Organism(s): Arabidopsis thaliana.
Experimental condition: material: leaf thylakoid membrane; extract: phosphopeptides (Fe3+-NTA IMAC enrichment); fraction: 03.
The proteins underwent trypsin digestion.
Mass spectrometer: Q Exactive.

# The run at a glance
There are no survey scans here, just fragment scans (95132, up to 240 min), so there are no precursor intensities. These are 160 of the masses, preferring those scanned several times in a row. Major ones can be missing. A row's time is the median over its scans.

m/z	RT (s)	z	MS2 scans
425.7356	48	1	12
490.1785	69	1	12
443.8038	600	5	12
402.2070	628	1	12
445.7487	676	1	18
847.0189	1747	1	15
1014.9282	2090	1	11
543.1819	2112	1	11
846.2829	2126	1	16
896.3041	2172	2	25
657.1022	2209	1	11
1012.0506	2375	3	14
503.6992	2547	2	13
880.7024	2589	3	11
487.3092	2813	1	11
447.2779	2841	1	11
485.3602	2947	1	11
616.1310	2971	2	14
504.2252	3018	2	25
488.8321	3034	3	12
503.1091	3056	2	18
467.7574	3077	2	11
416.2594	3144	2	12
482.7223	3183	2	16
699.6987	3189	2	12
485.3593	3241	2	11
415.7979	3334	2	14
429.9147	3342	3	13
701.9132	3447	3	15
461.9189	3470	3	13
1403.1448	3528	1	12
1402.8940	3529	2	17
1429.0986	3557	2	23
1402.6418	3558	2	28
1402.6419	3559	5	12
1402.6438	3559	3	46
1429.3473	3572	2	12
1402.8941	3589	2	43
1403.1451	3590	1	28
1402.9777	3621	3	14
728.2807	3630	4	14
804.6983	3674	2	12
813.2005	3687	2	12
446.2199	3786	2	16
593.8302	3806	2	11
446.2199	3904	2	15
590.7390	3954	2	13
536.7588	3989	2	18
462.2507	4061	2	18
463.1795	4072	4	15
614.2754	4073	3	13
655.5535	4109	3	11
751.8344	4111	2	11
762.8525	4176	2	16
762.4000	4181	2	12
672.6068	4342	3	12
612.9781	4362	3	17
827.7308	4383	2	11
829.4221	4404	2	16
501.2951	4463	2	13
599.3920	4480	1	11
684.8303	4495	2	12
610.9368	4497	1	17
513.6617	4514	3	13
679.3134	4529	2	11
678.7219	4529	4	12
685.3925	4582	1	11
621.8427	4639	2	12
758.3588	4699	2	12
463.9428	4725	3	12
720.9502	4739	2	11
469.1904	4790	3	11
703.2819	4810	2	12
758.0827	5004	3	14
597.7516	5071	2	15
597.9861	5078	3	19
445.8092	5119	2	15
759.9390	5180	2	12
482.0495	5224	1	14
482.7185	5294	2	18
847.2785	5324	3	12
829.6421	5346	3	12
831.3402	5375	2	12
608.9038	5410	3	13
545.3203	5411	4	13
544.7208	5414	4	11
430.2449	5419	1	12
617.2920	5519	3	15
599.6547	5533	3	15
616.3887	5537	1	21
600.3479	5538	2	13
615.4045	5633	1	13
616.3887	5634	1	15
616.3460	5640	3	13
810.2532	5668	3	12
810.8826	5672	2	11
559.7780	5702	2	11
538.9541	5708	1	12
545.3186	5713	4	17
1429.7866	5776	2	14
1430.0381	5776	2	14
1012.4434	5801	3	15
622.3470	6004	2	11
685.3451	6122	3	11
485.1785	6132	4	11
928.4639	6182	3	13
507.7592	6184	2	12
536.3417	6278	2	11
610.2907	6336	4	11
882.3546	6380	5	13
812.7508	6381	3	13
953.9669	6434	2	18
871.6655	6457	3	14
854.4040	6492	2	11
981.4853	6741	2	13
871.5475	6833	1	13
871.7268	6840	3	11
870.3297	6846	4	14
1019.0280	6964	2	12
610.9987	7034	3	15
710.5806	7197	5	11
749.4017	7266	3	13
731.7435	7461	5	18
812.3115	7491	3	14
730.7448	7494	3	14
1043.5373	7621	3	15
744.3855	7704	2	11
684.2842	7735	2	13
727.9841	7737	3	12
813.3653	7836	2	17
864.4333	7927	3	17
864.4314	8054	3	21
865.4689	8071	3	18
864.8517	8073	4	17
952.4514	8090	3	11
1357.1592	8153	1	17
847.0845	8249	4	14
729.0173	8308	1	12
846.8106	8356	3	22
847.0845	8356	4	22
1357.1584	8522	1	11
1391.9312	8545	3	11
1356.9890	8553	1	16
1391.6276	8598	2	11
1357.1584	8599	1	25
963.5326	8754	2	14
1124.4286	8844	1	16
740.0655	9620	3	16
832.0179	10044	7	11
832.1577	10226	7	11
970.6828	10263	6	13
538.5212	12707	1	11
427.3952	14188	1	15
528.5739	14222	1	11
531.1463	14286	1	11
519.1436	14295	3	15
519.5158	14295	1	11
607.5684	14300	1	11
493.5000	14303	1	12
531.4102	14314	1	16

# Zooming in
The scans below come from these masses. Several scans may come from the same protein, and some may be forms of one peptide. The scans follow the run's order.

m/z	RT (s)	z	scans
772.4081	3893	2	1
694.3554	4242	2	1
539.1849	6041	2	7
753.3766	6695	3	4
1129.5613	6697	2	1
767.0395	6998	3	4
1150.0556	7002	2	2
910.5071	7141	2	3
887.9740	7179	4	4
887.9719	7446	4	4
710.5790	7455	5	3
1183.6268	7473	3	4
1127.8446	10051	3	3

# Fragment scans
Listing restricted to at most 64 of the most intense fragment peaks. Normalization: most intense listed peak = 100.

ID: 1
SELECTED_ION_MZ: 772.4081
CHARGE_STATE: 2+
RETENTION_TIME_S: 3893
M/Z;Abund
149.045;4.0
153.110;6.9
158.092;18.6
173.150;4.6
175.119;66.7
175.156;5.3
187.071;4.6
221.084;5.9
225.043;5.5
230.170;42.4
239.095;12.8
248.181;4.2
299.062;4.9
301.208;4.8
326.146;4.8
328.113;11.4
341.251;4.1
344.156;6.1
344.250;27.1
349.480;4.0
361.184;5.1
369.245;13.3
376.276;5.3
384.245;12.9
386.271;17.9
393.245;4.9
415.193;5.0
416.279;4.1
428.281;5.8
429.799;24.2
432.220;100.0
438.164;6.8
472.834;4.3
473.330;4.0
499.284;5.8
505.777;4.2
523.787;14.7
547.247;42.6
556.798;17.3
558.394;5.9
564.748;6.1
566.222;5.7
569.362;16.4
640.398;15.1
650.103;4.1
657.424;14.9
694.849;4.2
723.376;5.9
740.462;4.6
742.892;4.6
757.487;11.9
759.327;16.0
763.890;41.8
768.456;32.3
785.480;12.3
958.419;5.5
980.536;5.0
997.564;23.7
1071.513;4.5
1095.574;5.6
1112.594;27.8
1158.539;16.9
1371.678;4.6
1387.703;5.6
What each peak is: [(175.12, "y1"), (361.18, "y3"), (432.22, "y4"), (547.25, "y5"), (759.33, "y7"), (958.42, "y9"), (1071.51, "y10"), (1158.54, "y11"), (386.27, "b1"), (657.42, "b4"), (785.48, "b5"), (997.56, "b7"), (499.28, "b7++"), (1112.59, "b8"), (556.80, "b8++"), (158.09, "y1-NH3"), (344.16, "y3-NH3"), (415.19, "y4-NH3"), (569.36, "b3-NH3"), (640.40, "b4-NH3"), (768.46, "b5-NH3"), (980.54, "b7-NH3"), (558.39, "a3"), (757.49, "a5"), (763.89, "prec-NH3++"), (187.07, "internal DA"), (328.11, "internal PDD"), (230.17, "intact tag")]
Suggested sequence: (tmt)-RSIAQPDDAGER
Probability correct: 0.99

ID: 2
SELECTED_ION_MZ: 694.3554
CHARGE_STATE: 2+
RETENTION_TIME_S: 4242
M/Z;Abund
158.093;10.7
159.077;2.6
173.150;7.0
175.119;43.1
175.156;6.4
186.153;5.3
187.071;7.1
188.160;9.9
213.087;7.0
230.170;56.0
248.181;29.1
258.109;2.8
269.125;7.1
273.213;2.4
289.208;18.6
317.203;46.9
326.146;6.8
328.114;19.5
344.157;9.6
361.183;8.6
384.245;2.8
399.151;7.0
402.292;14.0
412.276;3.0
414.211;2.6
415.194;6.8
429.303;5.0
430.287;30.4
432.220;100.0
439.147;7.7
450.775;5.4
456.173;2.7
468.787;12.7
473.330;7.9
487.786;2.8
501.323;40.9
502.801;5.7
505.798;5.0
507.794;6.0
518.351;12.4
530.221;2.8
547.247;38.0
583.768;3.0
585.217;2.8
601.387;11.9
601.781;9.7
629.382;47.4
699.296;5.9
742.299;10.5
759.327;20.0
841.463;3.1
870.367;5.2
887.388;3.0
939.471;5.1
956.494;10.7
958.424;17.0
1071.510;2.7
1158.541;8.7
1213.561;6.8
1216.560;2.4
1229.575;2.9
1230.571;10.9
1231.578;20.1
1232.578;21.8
Against scan 1, this peptide measures about 156.11 Da lighter. The peaks in common include scan 1's y1, y3, y4, y5, y7, y9 and y10. Shifted by that mass: that scan's b4 to 501.32 (b3 here), b5 to 629.38 (b4 here), b7 to 841.46 (b6 here), b8 to 956.49 (b7 here).
What each peak is: [(175.12, "y1"), (361.18, "y3"), (432.22, "y4"), (547.25, "y5"), (759.33, "y7"), (887.39, "y8"), (958.42, "y9"), (1071.51, "y10"), (317.20, "b1"), (430.29, "b2"), (501.32, "b3"), (629.38, "b4"), (841.46, "b6"), (956.49, "b7"), (158.09, "y1-NH3"), (344.16, "y3-NH3"), (414.21, "y4-H2O"), (415.19, "y4-NH3"), (530.22, "y5-NH3"), (742.30, "y7-NH3"), (870.37, "y8-NH3"), (412.28, "b2-H2O"), (939.47, "b7-NH3"), (289.21, "a1"), (402.29, "a2"), (473.33, "a3"), (601.39, "a4"), (159.08, "internal DA-CO"), (187.07, "internal DA"), (213.09, "internal PD"), (258.11, "internal AGE"), (328.11, "internal PDD"), (399.15, "internal PDDA"), (456.17, "internal QPDD"), (585.22, "internal PDDAGE"), (230.17, "intact tag")]
Suggested sequence: (tmt)-SIAQPDDAGER
Probability correct: 0.99

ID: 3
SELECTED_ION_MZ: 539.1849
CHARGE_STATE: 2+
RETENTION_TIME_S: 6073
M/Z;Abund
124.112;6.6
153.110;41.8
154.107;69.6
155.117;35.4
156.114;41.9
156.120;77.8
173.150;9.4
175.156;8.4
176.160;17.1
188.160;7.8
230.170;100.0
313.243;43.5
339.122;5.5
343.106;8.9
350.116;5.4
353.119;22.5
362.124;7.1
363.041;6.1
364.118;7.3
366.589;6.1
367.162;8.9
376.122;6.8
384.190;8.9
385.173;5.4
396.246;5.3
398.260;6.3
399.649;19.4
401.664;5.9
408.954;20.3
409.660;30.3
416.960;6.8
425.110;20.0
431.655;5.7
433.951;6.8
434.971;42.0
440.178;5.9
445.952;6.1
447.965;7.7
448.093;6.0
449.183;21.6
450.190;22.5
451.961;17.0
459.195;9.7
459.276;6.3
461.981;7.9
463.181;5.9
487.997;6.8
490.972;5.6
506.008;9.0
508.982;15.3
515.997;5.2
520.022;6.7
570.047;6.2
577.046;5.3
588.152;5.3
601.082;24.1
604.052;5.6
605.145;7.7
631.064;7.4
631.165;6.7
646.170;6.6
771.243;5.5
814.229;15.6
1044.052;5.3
What each peak is: nothing assigned
Suggested sequence: unidentified

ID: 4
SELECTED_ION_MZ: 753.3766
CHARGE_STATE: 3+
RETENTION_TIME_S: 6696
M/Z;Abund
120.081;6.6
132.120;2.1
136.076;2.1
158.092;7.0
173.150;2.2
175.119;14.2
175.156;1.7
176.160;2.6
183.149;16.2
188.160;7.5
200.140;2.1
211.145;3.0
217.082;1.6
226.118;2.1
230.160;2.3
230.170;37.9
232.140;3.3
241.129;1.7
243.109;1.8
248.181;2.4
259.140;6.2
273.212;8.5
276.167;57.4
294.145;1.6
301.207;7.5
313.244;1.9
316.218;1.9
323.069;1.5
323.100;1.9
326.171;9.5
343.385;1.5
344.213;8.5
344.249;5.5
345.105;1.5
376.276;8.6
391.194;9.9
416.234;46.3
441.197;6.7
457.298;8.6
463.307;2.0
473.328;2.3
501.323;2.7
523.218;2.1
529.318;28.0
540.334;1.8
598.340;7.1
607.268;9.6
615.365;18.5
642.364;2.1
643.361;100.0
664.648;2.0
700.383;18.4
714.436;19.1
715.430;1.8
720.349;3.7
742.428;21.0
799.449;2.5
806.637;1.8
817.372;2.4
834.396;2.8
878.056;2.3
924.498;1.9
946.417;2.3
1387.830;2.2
What each peak is: [(175.12, "y1"), (276.17, "y2"), (391.19, "y3"), (607.27, "y5"), (720.35, "y6"), (834.40, "y7"), (301.21, "b1"), (416.23, "b2"), (529.32, "b3"), (643.36, "b4"), (742.43, "b5"), (158.09, "y1-NH3"), (259.14, "y2-NH3"), (817.37, "y7-NH3"), (273.21, "a1"), (501.32, "a3"), (615.37, "a4"), (714.44, "a5"), (183.15, "internal PL-CO"), (211.15, "internal PL"), (217.08, "internal TD"), (243.11, "internal NQ"), (326.17, "internal PLD"), (345.11, "internal DDN"), (441.20, "internal PLDD"), (230.17, "intact tag")]
Suggested sequence: (tmt)-ADLNVPLDDNQNITDDTR
Probability correct: 0.99

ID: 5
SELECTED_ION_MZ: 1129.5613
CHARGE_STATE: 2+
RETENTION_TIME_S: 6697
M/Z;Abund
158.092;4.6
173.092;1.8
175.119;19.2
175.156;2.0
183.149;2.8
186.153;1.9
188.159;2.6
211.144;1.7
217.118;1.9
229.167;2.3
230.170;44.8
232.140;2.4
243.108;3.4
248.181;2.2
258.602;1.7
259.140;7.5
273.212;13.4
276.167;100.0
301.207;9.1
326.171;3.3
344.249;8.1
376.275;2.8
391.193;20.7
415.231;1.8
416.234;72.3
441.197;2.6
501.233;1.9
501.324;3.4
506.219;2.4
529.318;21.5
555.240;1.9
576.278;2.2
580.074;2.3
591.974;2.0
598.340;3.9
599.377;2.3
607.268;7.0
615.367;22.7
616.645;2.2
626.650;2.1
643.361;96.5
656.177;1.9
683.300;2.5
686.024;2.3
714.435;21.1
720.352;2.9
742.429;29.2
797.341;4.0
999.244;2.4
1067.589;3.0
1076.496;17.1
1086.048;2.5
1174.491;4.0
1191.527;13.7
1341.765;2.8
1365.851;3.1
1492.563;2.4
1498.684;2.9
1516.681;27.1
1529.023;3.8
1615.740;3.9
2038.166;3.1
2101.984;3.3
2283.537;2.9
Same neutral mass as scan 4, at another charge and at about the same time. Shared peaks include scan 4's b3, b4, b5, y1, y2, y3, y5 and y6.
What each peak is: [(175.12, "y1"), (276.17, "y2"), (391.19, "y3"), (506.22, "y4"), (607.27, "y5"), (720.35, "y6"), (1076.50, "y9"), (1191.53, "y10"), (1516.68, "y13"), (301.21, "b1"), (416.23, "b2"), (529.32, "b3"), (643.36, "b4"), (742.43, "b5"), (1067.59, "b8"), (158.09, "y1-NH3"), (259.14, "y2-NH3"), (1174.49, "y10-NH3"), (1498.68, "y13-H2O"), (273.21, "a1"), (501.32, "a3"), (615.37, "a4"), (714.44, "a5"), (183.15, "internal PL-CO"), (211.14, "internal PL"), (243.11, "internal NQ"), (326.17, "internal PLD"), (441.20, "internal PLDD"), (555.24, "internal PLDDN"), (683.30, "internal PLDDNQ"), (230.17, "intact tag")]
Suggested sequence: (tmt)-ADLNVPLDDNQNITDDTR
Probability correct: 0.99

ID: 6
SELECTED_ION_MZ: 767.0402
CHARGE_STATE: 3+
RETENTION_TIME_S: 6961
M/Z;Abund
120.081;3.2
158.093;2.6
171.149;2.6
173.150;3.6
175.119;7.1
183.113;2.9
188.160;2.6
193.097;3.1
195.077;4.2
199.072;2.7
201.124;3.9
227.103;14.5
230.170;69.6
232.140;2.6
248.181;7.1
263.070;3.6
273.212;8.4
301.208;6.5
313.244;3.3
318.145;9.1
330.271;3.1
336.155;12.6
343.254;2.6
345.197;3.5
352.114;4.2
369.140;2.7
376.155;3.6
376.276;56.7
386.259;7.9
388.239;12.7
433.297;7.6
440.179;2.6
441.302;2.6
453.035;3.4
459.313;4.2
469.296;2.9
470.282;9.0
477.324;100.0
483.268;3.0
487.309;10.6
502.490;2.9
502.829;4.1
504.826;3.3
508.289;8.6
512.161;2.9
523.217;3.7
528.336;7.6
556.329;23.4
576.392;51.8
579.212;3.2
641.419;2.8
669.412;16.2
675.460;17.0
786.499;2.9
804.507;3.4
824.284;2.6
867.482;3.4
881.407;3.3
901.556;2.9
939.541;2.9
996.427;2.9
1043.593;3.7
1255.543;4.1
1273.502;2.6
What each peak is: [(175.12, "y1"), (232.14, "y2"), (508.29, "y4"), (881.41, "y7"), (996.43, "y8"), (1255.54, "y11"), (301.21, "b1"), (388.24, "b2"), (556.33, "b4"), (669.41, "b5"), (158.09, "y1-NH3"), (867.48, "b7-CH4SO"), (273.21, "a1"), (528.34, "a4"), (641.42, "a5"), (230.17, "intact tag")]
Suggested sequence: (tmt)-ASPALM(ox)DLSTADEEDLYGR
Probability correct: 0.99

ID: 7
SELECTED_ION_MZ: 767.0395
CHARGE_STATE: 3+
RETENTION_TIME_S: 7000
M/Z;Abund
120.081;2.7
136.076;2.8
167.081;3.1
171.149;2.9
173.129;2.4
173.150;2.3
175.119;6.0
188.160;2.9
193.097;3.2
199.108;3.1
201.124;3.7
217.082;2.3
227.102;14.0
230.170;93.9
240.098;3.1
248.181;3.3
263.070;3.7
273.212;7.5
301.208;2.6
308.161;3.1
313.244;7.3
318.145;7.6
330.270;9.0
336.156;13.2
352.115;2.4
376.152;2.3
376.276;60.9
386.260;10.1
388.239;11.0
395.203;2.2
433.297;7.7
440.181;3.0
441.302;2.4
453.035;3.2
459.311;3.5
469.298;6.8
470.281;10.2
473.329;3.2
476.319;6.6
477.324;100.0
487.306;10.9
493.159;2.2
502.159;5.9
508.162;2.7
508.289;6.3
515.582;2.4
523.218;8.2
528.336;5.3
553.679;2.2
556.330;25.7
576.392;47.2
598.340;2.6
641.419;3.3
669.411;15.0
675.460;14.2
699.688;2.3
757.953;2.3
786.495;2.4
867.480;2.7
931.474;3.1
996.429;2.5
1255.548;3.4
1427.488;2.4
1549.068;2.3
The same precursor as scan 6. The peaks in common include scan 6's b1, b2, b4, b5, y1, y4, y8 and y11.
What each peak is: [(175.12, "y1"), (395.20, "y3"), (508.29, "y4"), (996.43, "y8"), (1255.55, "y11"), (301.21, "b1"), (388.24, "b2"), (556.33, "b4"), (669.41, "b5"), (931.47, "b7"), (867.48, "b7-CH4SO"), (273.21, "a1"), (528.34, "a4"), (641.42, "a5"), (136.08, "Y immonium"), (230.17, "intact tag")]
Suggested sequence: (tmt)-ASPALM(ox)DLSTADEEDLYGR
Probability correct: 0.90

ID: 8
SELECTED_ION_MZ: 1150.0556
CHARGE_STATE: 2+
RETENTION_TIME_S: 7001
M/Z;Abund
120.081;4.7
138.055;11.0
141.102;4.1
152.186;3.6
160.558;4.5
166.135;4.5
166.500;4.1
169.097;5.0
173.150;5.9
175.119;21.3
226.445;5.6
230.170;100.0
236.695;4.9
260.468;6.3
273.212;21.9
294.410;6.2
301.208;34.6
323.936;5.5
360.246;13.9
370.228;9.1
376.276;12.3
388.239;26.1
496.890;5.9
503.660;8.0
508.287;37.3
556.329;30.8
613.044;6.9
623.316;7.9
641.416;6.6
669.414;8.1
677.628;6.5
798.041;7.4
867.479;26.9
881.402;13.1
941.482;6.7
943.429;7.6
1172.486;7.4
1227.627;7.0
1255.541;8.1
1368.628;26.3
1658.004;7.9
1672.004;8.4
The same neutral mass as scan 7, in a different charge state and at about the same time. The peaks in common include that scan's b1, b2, b4, b5, y1, y4 and y11.
What each peak is: [(175.12, "y1"), (508.29, "y4"), (623.32, "y5"), (881.40, "y7"), (1255.54, "y11"), (1368.63, "y12"), (301.21, "b1"), (388.24, "b2"), (556.33, "b4"), (669.41, "b5"), (370.23, "b2-H2O"), (867.48, "b7-CH4SO"), (273.21, "a1"), (360.25, "a2"), (641.42, "a5"), (141.10, "internal PA-CO"), (169.10, "internal PA"), (230.17, "intact tag")]
Suggested sequence: (tmt)-ASPALM(ox)DLSTADEEDLYGR
Probability correct: 0.99

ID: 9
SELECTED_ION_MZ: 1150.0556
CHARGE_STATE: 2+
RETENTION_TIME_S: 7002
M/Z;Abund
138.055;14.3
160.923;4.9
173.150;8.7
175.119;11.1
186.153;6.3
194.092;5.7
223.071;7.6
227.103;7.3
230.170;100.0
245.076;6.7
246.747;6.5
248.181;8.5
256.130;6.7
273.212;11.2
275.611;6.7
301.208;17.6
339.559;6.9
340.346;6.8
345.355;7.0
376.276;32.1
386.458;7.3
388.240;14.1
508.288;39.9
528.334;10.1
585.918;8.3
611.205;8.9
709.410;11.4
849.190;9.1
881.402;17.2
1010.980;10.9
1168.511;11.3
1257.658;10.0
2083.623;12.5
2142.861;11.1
The same precursor as scan 8 and at about the same time. The peaks in common include scan 8's b1, b2, y1, y4 and y7.
What each peak is: [(175.12, "y1"), (508.29, "y4"), (881.40, "y7"), (1168.51, "y10"), (301.21, "b1"), (388.24, "b2"), (273.21, "a1"), (256.13, "internal SPA"), (230.17, "intact tag")]
Suggested sequence: (tmt)-ASPALM(ox)DLSTADEEDLYGR
Probability correct: 0.90

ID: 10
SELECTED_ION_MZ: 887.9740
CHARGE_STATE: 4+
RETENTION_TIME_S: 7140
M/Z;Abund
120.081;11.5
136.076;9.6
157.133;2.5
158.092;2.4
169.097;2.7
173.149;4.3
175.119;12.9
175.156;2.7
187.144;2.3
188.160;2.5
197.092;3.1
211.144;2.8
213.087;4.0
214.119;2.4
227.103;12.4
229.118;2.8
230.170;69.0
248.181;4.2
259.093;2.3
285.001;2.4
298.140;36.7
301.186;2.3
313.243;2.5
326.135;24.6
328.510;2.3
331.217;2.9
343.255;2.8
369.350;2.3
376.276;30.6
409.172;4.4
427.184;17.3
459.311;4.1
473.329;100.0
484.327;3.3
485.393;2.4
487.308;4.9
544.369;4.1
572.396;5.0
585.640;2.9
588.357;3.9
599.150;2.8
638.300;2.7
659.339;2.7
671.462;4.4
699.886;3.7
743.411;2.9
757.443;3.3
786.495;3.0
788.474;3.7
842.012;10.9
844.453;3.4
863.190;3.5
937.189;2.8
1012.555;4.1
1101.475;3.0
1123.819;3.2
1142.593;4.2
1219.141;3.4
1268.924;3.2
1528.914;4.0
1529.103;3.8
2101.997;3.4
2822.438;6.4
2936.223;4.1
What each peak is: [(376.28, "y1"), (473.33, "y2"), (572.40, "y3"), (671.46, "y4"), (786.50, "y5"), (842.01, "y11++"), (197.09, "b2-H2O"), (326.14, "b3-H2O"), (427.18, "b4-H2O"), (588.36, "internal EK(tmt)T"), (230.17, "intact tag")]
Suggested sequence: (ac)-ATETLDEK(tmt)TPEVNS(ph)PAK(tmt)EEIDVVPK(tmt)
Probability correct: 0.35
Other candidates: (ac)-AT(ph)ETLDEK(tmt)TPEVNSPAK(tmt)EEIDVVPK(tmt), 0.25; (ac)-ATETLDEK(tmt)T(ph)PEVNSPAK(tmt)EEIDVVPK(tmt), 0.20
The doubt is over which residue is modified.

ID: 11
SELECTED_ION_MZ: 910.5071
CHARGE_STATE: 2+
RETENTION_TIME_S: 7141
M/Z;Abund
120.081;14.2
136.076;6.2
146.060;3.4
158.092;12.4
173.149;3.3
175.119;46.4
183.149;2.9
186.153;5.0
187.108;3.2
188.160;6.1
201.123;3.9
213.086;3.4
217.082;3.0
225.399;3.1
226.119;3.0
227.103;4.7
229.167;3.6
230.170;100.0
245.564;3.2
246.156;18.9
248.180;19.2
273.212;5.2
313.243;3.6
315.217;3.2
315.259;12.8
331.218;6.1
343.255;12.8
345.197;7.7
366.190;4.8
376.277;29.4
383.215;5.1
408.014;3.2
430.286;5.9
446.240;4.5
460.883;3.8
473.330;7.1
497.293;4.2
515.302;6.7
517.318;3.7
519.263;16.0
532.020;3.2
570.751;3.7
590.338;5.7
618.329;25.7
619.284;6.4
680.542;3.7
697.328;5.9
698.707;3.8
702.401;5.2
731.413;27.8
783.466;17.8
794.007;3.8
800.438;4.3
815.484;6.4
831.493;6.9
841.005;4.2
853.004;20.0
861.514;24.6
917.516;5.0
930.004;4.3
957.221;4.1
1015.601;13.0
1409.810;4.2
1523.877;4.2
What each peak is: [(175.12, "y1"), (331.22, "y2"), (343.26, "b1"), (430.29, "b2"), (517.32, "b3"), (702.40, "b5"), (815.48, "b6"), (1015.60, "b8"), (158.09, "y1-NH3"), (497.29, "y4-H3PO4"), (315.26, "a1"), (861.51, "prec-H3PO4++"), (230.17, "intact tag")]
Suggested sequence: (tmt)-LSSQGLLSPIPS(ph)RR
Probability correct: 0.85
Other candidates: (tmt)-LSSQGLLS(ph)PIPSRR, 0.15
The doubt is over which residue is modified.

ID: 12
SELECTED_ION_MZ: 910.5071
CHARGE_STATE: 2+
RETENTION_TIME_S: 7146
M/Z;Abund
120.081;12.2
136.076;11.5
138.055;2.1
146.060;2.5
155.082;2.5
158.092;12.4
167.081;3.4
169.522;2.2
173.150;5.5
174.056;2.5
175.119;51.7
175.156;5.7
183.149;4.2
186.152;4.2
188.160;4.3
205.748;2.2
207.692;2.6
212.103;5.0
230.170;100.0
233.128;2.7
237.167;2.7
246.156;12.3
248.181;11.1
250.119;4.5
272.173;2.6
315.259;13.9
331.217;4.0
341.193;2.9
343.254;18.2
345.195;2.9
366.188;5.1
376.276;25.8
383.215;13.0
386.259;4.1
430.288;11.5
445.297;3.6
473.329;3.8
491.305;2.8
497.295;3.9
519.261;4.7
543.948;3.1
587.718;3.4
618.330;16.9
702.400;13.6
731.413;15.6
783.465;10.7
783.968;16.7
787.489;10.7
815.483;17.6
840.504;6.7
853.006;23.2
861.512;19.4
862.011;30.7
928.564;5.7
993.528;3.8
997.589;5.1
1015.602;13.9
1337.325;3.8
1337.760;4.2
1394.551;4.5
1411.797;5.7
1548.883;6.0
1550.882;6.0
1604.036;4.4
Same precursor as scan 11 and at about the same time. Shared peaks include scan 11's b1, b2, b5, b6, b8, y1 and y2.
What each peak is: [(175.12, "y1"), (331.22, "y2"), (343.25, "b1"), (430.29, "b2"), (702.40, "b5"), (815.48, "b6"), (928.56, "b7"), (1015.60, "b8"), (158.09, "y1-NH3"), (497.30, "y4-H3PO4"), (997.59, "b8-H2O"), (315.26, "a1"), (787.49, "a6"), (861.51, "prec-H3PO4++"), (230.17, "intact tag"), (862.01, "prec-H3PO4++ iso1")]
Suggested sequence: (tmt)-LSSQGLLSPIPS(ph)RR
Probability correct: 0.95

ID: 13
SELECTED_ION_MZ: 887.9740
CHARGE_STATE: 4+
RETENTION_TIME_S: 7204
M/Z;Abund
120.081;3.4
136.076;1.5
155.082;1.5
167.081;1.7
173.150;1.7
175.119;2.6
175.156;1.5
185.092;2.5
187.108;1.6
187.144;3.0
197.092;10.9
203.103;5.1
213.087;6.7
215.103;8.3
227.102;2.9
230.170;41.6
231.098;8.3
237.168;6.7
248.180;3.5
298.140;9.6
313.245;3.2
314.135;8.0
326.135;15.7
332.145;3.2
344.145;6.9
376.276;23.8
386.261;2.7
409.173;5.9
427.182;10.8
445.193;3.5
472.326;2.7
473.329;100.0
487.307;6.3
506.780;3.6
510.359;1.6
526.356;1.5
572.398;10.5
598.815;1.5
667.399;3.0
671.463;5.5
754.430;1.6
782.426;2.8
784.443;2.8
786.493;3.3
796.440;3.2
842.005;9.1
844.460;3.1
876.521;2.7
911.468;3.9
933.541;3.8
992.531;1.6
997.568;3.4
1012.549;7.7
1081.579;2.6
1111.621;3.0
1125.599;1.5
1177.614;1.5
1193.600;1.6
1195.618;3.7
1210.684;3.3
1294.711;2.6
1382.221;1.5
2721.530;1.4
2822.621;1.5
What each peak is: [(376.28, "y1"), (473.33, "y2"), (237.17, "y2++"), (572.40, "y3"), (671.46, "y4"), (786.49, "y5"), (842.01, "y11++"), (215.10, "b2"), (344.15, "b3"), (445.19, "b4"), (876.52, "y12-H3PO4++"), (933.54, "y13-H3PO4++"), (197.09, "b2-H2O"), (326.14, "b3-H2O"), (427.18, "b4-H2O"), (187.11, "a2"), (203.10, "internal TE-CO"), (213.09, "internal TE-H2O"), (227.10, "internal PE"), (231.10, "internal TE"), (314.14, "internal TET-H2O"), (332.15, "internal TET"), (487.31, "internal EK(tmt)"), (526.36, "internal PAK(tmt)"), (784.44, "internal PAK(tmt)EE"), (230.17, "intact tag")]
Suggested sequence: (ac)-ATETLDEK(tmt)TPEVNS(ph)PAK(tmt)EEIDVVPK(tmt)
Probability correct: 0.99

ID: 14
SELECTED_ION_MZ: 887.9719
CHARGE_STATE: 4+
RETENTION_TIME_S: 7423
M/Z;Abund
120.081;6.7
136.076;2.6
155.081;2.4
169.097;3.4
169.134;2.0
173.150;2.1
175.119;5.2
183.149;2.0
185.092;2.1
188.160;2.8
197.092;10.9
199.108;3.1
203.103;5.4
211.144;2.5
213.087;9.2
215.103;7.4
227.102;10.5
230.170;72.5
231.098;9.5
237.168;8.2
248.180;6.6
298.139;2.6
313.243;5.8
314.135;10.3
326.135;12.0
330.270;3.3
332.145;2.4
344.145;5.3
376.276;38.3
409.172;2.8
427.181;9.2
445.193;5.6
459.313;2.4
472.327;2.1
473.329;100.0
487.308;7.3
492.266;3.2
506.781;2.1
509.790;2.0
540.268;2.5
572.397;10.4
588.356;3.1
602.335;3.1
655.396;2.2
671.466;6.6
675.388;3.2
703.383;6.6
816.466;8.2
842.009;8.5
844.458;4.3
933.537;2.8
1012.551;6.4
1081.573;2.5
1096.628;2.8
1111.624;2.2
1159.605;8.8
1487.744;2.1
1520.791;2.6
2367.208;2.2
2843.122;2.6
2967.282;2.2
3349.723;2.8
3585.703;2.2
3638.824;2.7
The same precursor as scan 13, but 4 min later. Shared peaks include that scan's b3, b4, y1, y2, y2++, y3, y4 and y11++.
What each peak is: [(376.28, "y1"), (473.33, "y2"), (237.17, "y2++"), (572.40, "y3"), (671.47, "y4"), (842.01, "y11++"), (215.10, "b2"), (344.15, "b3"), (445.19, "b4"), (1159.61, "b8"), (933.54, "y13-H3PO4++"), (197.09, "b2-H2O"), (326.14, "b3-H2O"), (427.18, "b4-H2O"), (540.27, "b5-H2O"), (169.10, "internal PA"), (199.11, "internal TP"), (203.10, "internal TE-CO"), (213.09, "internal TE-H2O"), (227.10, "internal PE"), (231.10, "internal TE"), (314.14, "internal TET-H2O"), (332.15, "internal TET"), (459.31, "internal K(tmt)T"), (487.31, "internal EK(tmt)"), (588.36, "internal EK(tmt)T"), (602.34, "internal DEK(tmt)"), (655.40, "internal PAK(tmt)E"), (703.38, "internal DEK(tmt)T"), (230.17, "intact tag")]
Suggested sequence: (ac)-ATETLDEK(tmt)TPEVNS(ph)PAK(tmt)EEIDVVPK(tmt)
Probability correct: 0.85

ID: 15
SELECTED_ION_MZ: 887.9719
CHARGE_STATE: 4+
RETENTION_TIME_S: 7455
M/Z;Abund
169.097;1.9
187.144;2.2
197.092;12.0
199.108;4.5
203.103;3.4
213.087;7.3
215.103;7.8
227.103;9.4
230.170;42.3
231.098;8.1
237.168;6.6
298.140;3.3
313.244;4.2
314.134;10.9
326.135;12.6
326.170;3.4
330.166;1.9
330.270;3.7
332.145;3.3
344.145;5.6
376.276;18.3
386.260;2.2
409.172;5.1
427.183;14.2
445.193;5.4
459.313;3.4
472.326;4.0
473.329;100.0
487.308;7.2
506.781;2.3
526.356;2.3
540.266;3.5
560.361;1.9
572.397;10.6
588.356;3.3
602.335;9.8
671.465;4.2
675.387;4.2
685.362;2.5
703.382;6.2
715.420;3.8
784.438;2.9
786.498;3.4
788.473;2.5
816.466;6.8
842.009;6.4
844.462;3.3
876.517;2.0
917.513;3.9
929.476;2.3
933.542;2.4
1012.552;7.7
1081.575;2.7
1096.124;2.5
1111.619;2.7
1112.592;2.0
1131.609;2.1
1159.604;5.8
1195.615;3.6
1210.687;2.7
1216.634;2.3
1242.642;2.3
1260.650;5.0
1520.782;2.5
Same precursor as scan 14. Shared peaks include scan 14's b4, b8, y1, y2, y2++, y3, y4 and y11++.
What each peak is: [(376.28, "y1"), (473.33, "y2"), (237.17, "y2++"), (572.40, "y3"), (671.47, "y4"), (786.50, "y5"), (842.01, "y11++"), (215.10, "b2"), (344.15, "b3"), (445.19, "b4"), (1159.60, "b8"), (1260.65, "b9"), (876.52, "y12-H3PO4++"), (933.54, "y13-H3PO4++"), (1096.12, "y16-H3PO4++"), (197.09, "b2-H2O"), (326.14, "b3-H2O"), (427.18, "b4-H2O"), (540.27, "b5-H2O"), (1242.64, "b9-H2O"), (1131.61, "a8"), (169.10, "internal PA"), (199.11, "internal TP"), (203.10, "internal TE-CO"), (213.09, "internal TE-H2O"), (227.10, "internal PE"), (231.10, "internal TE"), (314.13, "internal TET-H2O"), (326.17, "internal PEV"), (330.17, "internal TLD"), (332.15, "internal TET"), (459.31, "internal K(tmt)T"), (487.31, "internal EK(tmt)"), (526.36, "internal PAK(tmt)"), (588.36, "internal EK(tmt)T"), (602.34, "internal DEK(tmt)"), (703.38, "internal DEK(tmt)T"), (715.42, "internal LDEK(tmt)"), (784.44, "internal PAK(tmt)EE"), (230.17, "intact tag")]
Suggested sequence: (ac)-ATETLDEK(tmt)TPEVNS(ph)PAK(tmt)EEIDVVPK(tmt)
Probability correct: 0.99

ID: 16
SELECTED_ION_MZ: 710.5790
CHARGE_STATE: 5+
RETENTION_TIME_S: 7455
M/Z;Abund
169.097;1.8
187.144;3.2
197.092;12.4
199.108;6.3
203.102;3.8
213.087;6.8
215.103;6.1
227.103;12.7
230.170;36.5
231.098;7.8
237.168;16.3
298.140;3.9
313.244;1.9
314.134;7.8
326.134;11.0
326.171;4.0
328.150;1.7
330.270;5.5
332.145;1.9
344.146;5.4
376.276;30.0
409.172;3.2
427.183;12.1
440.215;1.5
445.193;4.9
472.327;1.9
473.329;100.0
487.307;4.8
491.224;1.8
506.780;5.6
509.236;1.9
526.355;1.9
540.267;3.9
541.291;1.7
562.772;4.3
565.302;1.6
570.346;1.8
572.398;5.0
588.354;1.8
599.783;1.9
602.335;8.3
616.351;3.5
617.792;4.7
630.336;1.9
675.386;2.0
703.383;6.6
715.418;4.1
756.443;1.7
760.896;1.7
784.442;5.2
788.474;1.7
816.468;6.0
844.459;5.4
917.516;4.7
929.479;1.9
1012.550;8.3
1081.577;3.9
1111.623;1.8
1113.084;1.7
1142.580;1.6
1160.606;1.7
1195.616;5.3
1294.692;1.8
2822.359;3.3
Same neutral mass as scan 14, in a different charge state. Shared peaks include scan 14's b2, b3, b4, y1, y2, y2++ and y3.
What each peak is: [(376.28, "y1"), (473.33, "y2"), (237.17, "y2++"), (572.40, "y3"), (215.10, "b2"), (344.15, "b3"), (445.19, "b4"), (197.09, "b2-H2O"), (326.13, "b3-H2O"), (427.18, "b4-H2O"), (540.27, "b5-H2O"), (1142.58, "b8-NH3"), (169.10, "internal PA"), (199.11, "internal TP"), (203.10, "internal TE-CO"), (213.09, "internal TE-H2O"), (227.10, "internal PE"), (231.10, "internal TE"), (314.13, "internal TET-H2O"), (326.17, "internal PEV"), (328.15, "internal TPE"), (332.15, "internal TET"), (440.22, "internal PEVN"), (487.31, "internal EK(tmt)"), (526.36, "internal PAK(tmt)"), (570.35, "internal EK(tmt)T-H2O"), (588.35, "internal EK(tmt)T"), (602.34, "internal DEK(tmt)"), (616.35, "internal K(tmt)EE"), (703.38, "internal DEK(tmt)T"), (715.42, "internal LDEK(tmt)"), (784.44, "internal PAK(tmt)EE"), (230.17, "intact tag")]
Suggested sequence: (ac)-ATETLDEK(tmt)TPEVNS(ph)PAK(tmt)EEIDVVPK(tmt)
Probability correct: 0.60
Other candidates: (ac)-ATETLDEK(tmt)T(ph)PEVNSPAK(tmt)EEIDVVPK(tmt), 0.25
The doubt is over which residue is modified.

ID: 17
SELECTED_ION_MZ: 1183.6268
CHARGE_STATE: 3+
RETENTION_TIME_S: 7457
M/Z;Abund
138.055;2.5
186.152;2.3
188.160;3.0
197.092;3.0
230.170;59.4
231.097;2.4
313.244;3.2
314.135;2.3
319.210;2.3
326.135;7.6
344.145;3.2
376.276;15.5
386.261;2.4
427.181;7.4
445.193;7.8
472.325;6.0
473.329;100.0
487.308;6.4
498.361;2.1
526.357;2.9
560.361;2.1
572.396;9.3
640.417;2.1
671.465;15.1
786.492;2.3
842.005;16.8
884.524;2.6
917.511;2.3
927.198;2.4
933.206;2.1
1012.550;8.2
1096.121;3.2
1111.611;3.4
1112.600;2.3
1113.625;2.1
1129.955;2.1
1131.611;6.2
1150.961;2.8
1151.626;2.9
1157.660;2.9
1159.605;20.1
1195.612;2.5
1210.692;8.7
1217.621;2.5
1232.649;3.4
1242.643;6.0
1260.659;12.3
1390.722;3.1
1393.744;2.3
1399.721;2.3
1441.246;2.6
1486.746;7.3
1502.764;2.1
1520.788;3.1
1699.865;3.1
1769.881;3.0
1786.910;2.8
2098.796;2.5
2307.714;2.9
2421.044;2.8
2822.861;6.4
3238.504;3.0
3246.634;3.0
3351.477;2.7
The same neutral mass as scan 14, in a different charge state. Recurring here: scan 14's b3, b4, b8, y1, y2, y3, y4 and y11++.
What each peak is: [(376.28, "y1"), (473.33, "y2"), (572.40, "y3"), (671.47, "y4"), (786.49, "y5"), (1157.66, "y8"), (842.01, "y11++"), (344.15, "b3"), (445.19, "b4"), (1159.61, "b8"), (1260.66, "b9"), (1486.75, "b11"), (1699.87, "b13"), (1096.12, "y16-H3PO4++"), (197.09, "b2-H2O"), (326.14, "b3-H2O"), (427.18, "b4-H2O"), (1242.64, "b9-H2O"), (1390.72, "b21-H3PO4++"), (1131.61, "a8"), (1232.65, "a9"), (1150.96, "prec-H3PO4+++"), (231.10, "internal TE"), (487.31, "internal EK(tmt)"), (526.36, "internal PAK(tmt)"), (230.17, "intact tag")]
Suggested sequence: (ac)-ATETLDEK(tmt)TPEVNS(ph)PAK(tmt)EEIDVVPK(tmt)
Probability correct: 0.99

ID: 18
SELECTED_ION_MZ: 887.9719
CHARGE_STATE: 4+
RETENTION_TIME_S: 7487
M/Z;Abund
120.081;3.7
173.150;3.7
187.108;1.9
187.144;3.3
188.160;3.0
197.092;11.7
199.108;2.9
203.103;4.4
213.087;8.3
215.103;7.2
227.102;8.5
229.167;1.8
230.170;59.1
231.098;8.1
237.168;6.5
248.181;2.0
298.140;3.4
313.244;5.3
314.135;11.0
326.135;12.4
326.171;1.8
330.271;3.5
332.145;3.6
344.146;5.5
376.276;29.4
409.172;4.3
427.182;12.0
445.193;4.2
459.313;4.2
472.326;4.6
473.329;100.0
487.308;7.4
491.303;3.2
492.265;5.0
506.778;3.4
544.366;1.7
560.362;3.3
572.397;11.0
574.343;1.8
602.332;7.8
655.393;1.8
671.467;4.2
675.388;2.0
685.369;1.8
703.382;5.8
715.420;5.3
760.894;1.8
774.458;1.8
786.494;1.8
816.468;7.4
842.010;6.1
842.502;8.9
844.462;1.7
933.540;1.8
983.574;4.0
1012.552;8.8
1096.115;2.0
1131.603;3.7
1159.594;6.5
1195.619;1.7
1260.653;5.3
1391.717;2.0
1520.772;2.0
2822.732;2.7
Same precursor as scan 14. Shared peaks include scan 14's b4, b8, y1, y2, y2++, y3, y4 and y11++.
What each peak is: [(376.28, "y1"), (473.33, "y2"), (237.17, "y2++"), (572.40, "y3"), (671.47, "y4"), (786.49, "y5"), (842.01, "y11++"), (215.10, "b2"), (344.15, "b3"), (445.19, "b4"), (1159.59, "b8"), (1260.65, "b9"), (933.54, "y13-H3PO4++"), (1096.12, "y16-H3PO4++"), (197.09, "b2-H2O"), (326.14, "b3-H2O"), (427.18, "b4-H2O"), (187.11, "a2"), (1131.60, "a8"), (199.11, "internal TP"), (203.10, "internal TE-CO"), (213.09, "internal TE-H2O"), (227.10, "internal PE"), (231.10, "internal TE"), (314.14, "internal TET-H2O"), (326.17, "internal PEV"), (332.15, "internal TET"), (459.31, "internal K(tmt)T"), (487.31, "internal EK(tmt)"), (602.33, "internal DEK(tmt)"), (703.38, "internal DEK(tmt)T"), (715.42, "internal LDEK(tmt)"), (230.17, "intact tag")]
Suggested sequence: (ac)-ATETLDEK(tmt)TPEVNS(ph)PAK(tmt)EEIDVVPK(tmt)
Probability correct: 0.99

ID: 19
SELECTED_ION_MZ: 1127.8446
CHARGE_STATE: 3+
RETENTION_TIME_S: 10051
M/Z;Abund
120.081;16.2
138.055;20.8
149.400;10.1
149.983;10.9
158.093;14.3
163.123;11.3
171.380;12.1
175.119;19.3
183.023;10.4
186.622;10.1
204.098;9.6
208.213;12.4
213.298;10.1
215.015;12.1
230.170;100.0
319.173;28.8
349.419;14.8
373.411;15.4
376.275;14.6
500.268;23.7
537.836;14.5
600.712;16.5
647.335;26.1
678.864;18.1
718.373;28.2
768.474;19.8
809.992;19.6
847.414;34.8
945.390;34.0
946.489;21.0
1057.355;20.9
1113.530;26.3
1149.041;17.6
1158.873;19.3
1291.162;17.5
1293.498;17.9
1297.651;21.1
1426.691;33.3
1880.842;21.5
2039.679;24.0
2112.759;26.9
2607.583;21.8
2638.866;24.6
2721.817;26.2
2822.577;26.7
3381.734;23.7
What each peak is: [(175.12, "y1"), (319.17, "y3"), (1113.53, "y10"), (1297.65, "y12"), (1426.69, "y13"), (1880.84, "y17"), (945.39, "b6"), (158.09, "y1-NH3"), (500.27, "b3-H3PO4"), (647.34, "b4-H3PO4"), (718.37, "b5-H3PO4"), (847.41, "b6-H3PO4"), (946.49, "b7-H3PO4"), (120.08, "F immonium"), (230.17, "intact tag")]
Suggested sequence: (tmt)-SNS(ph)FAEVESQISHDDEALFGNLFSEGSR
Probability correct: 0.70
Other candidates: (tmt)-S(ph)NSFAEVESQISHDDEALFGNLFSEGSR, 0.20
The doubt is over which residue is modified.

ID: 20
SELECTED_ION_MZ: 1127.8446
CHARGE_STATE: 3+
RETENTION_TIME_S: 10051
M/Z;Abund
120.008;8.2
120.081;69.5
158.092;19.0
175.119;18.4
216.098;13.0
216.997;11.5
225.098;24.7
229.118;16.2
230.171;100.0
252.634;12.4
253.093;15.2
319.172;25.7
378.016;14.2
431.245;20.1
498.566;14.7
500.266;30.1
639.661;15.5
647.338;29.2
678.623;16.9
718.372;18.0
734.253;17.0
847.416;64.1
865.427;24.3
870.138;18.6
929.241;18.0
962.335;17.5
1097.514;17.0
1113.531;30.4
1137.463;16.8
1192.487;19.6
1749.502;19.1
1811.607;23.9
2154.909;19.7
What each peak is: [(175.12, "y1"), (319.17, "y3"), (1113.53, "y10"), (431.25, "b2"), (158.09, "y1-NH3"), (216.10, "y4-NH3++"), (500.27, "b3-H3PO4"), (647.34, "b4-H3PO4"), (718.37, "b5-H3PO4"), (847.42, "b6-H3PO4"), (225.10, "internal SH"), (229.12, "internal EV"), (253.09, "internal HD"), (120.08, "F immonium"), (230.17, "intact tag")]
Suggested sequence: (tmt)-SNS(ph)FAEVESQISHDDEALFGNLFSEGSR
Probability correct: 0.85

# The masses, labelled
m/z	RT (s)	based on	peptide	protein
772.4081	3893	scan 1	(tmt)-RSIAQPDDAGER	ALB3
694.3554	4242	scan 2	(tmt)-SIAQPDDAGER	ALB3
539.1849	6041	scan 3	unassigned	-
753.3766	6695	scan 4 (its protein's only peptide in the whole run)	(tmt)-ADLNVPLDDNQNITDDTR	At1g56190 (rests on one peptide)
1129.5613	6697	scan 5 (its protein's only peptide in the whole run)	(tmt)-ADLNVPLDDNQNITDDTR	At1g56190 (rests on one peptide)
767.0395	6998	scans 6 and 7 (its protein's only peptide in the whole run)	(tmt)-ASPALM(ox)DLSTADEEDLYGR	RPT3 (rests on one peptide)
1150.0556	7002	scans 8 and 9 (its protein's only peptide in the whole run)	(tmt)-ASPALM(ox)DLSTADEEDLYGR	RPT3 (rests on one peptide)
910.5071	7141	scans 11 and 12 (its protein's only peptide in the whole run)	(tmt)-LSSQGLLSPIPS(ph)RR	AVT1C (rests on one peptide)
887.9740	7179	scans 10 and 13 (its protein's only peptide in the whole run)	(ac)-ATETLDEK(tmt)TPEVNS(ph)PAK(tmt)EEIDVVPK(tmt)	DEK2 (rests on one peptide)
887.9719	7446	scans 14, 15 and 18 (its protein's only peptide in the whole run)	(ac)-ATETLDEK(tmt)TPEVNS(ph)PAK(tmt)EEIDVVPK(tmt)	DEK2 (rests on one peptide)
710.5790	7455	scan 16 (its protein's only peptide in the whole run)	(ac)-ATETLDEK(tmt)TPEVNS(ph)PAK(tmt)EEIDVVPK(tmt) (site uncertain)	DEK2 (rests on one peptide)
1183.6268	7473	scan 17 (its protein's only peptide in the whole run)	(ac)-ATETLDEK(tmt)TPEVNS(ph)PAK(tmt)EEIDVVPK(tmt)	DEK2 (rests on one peptide)
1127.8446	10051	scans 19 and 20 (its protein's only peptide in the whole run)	(tmt)-SNS(ph)FAEVESQISHDDEALFGNLFSEGSR	BIG (rests on one peptide)

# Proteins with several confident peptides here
- Scans 1 and 2: 2 peptides of Inner membrane protein ALBINO3, chloroplastic (ALB3, Q8LBP4). These scans cover residues 377-388 of its 462 residues.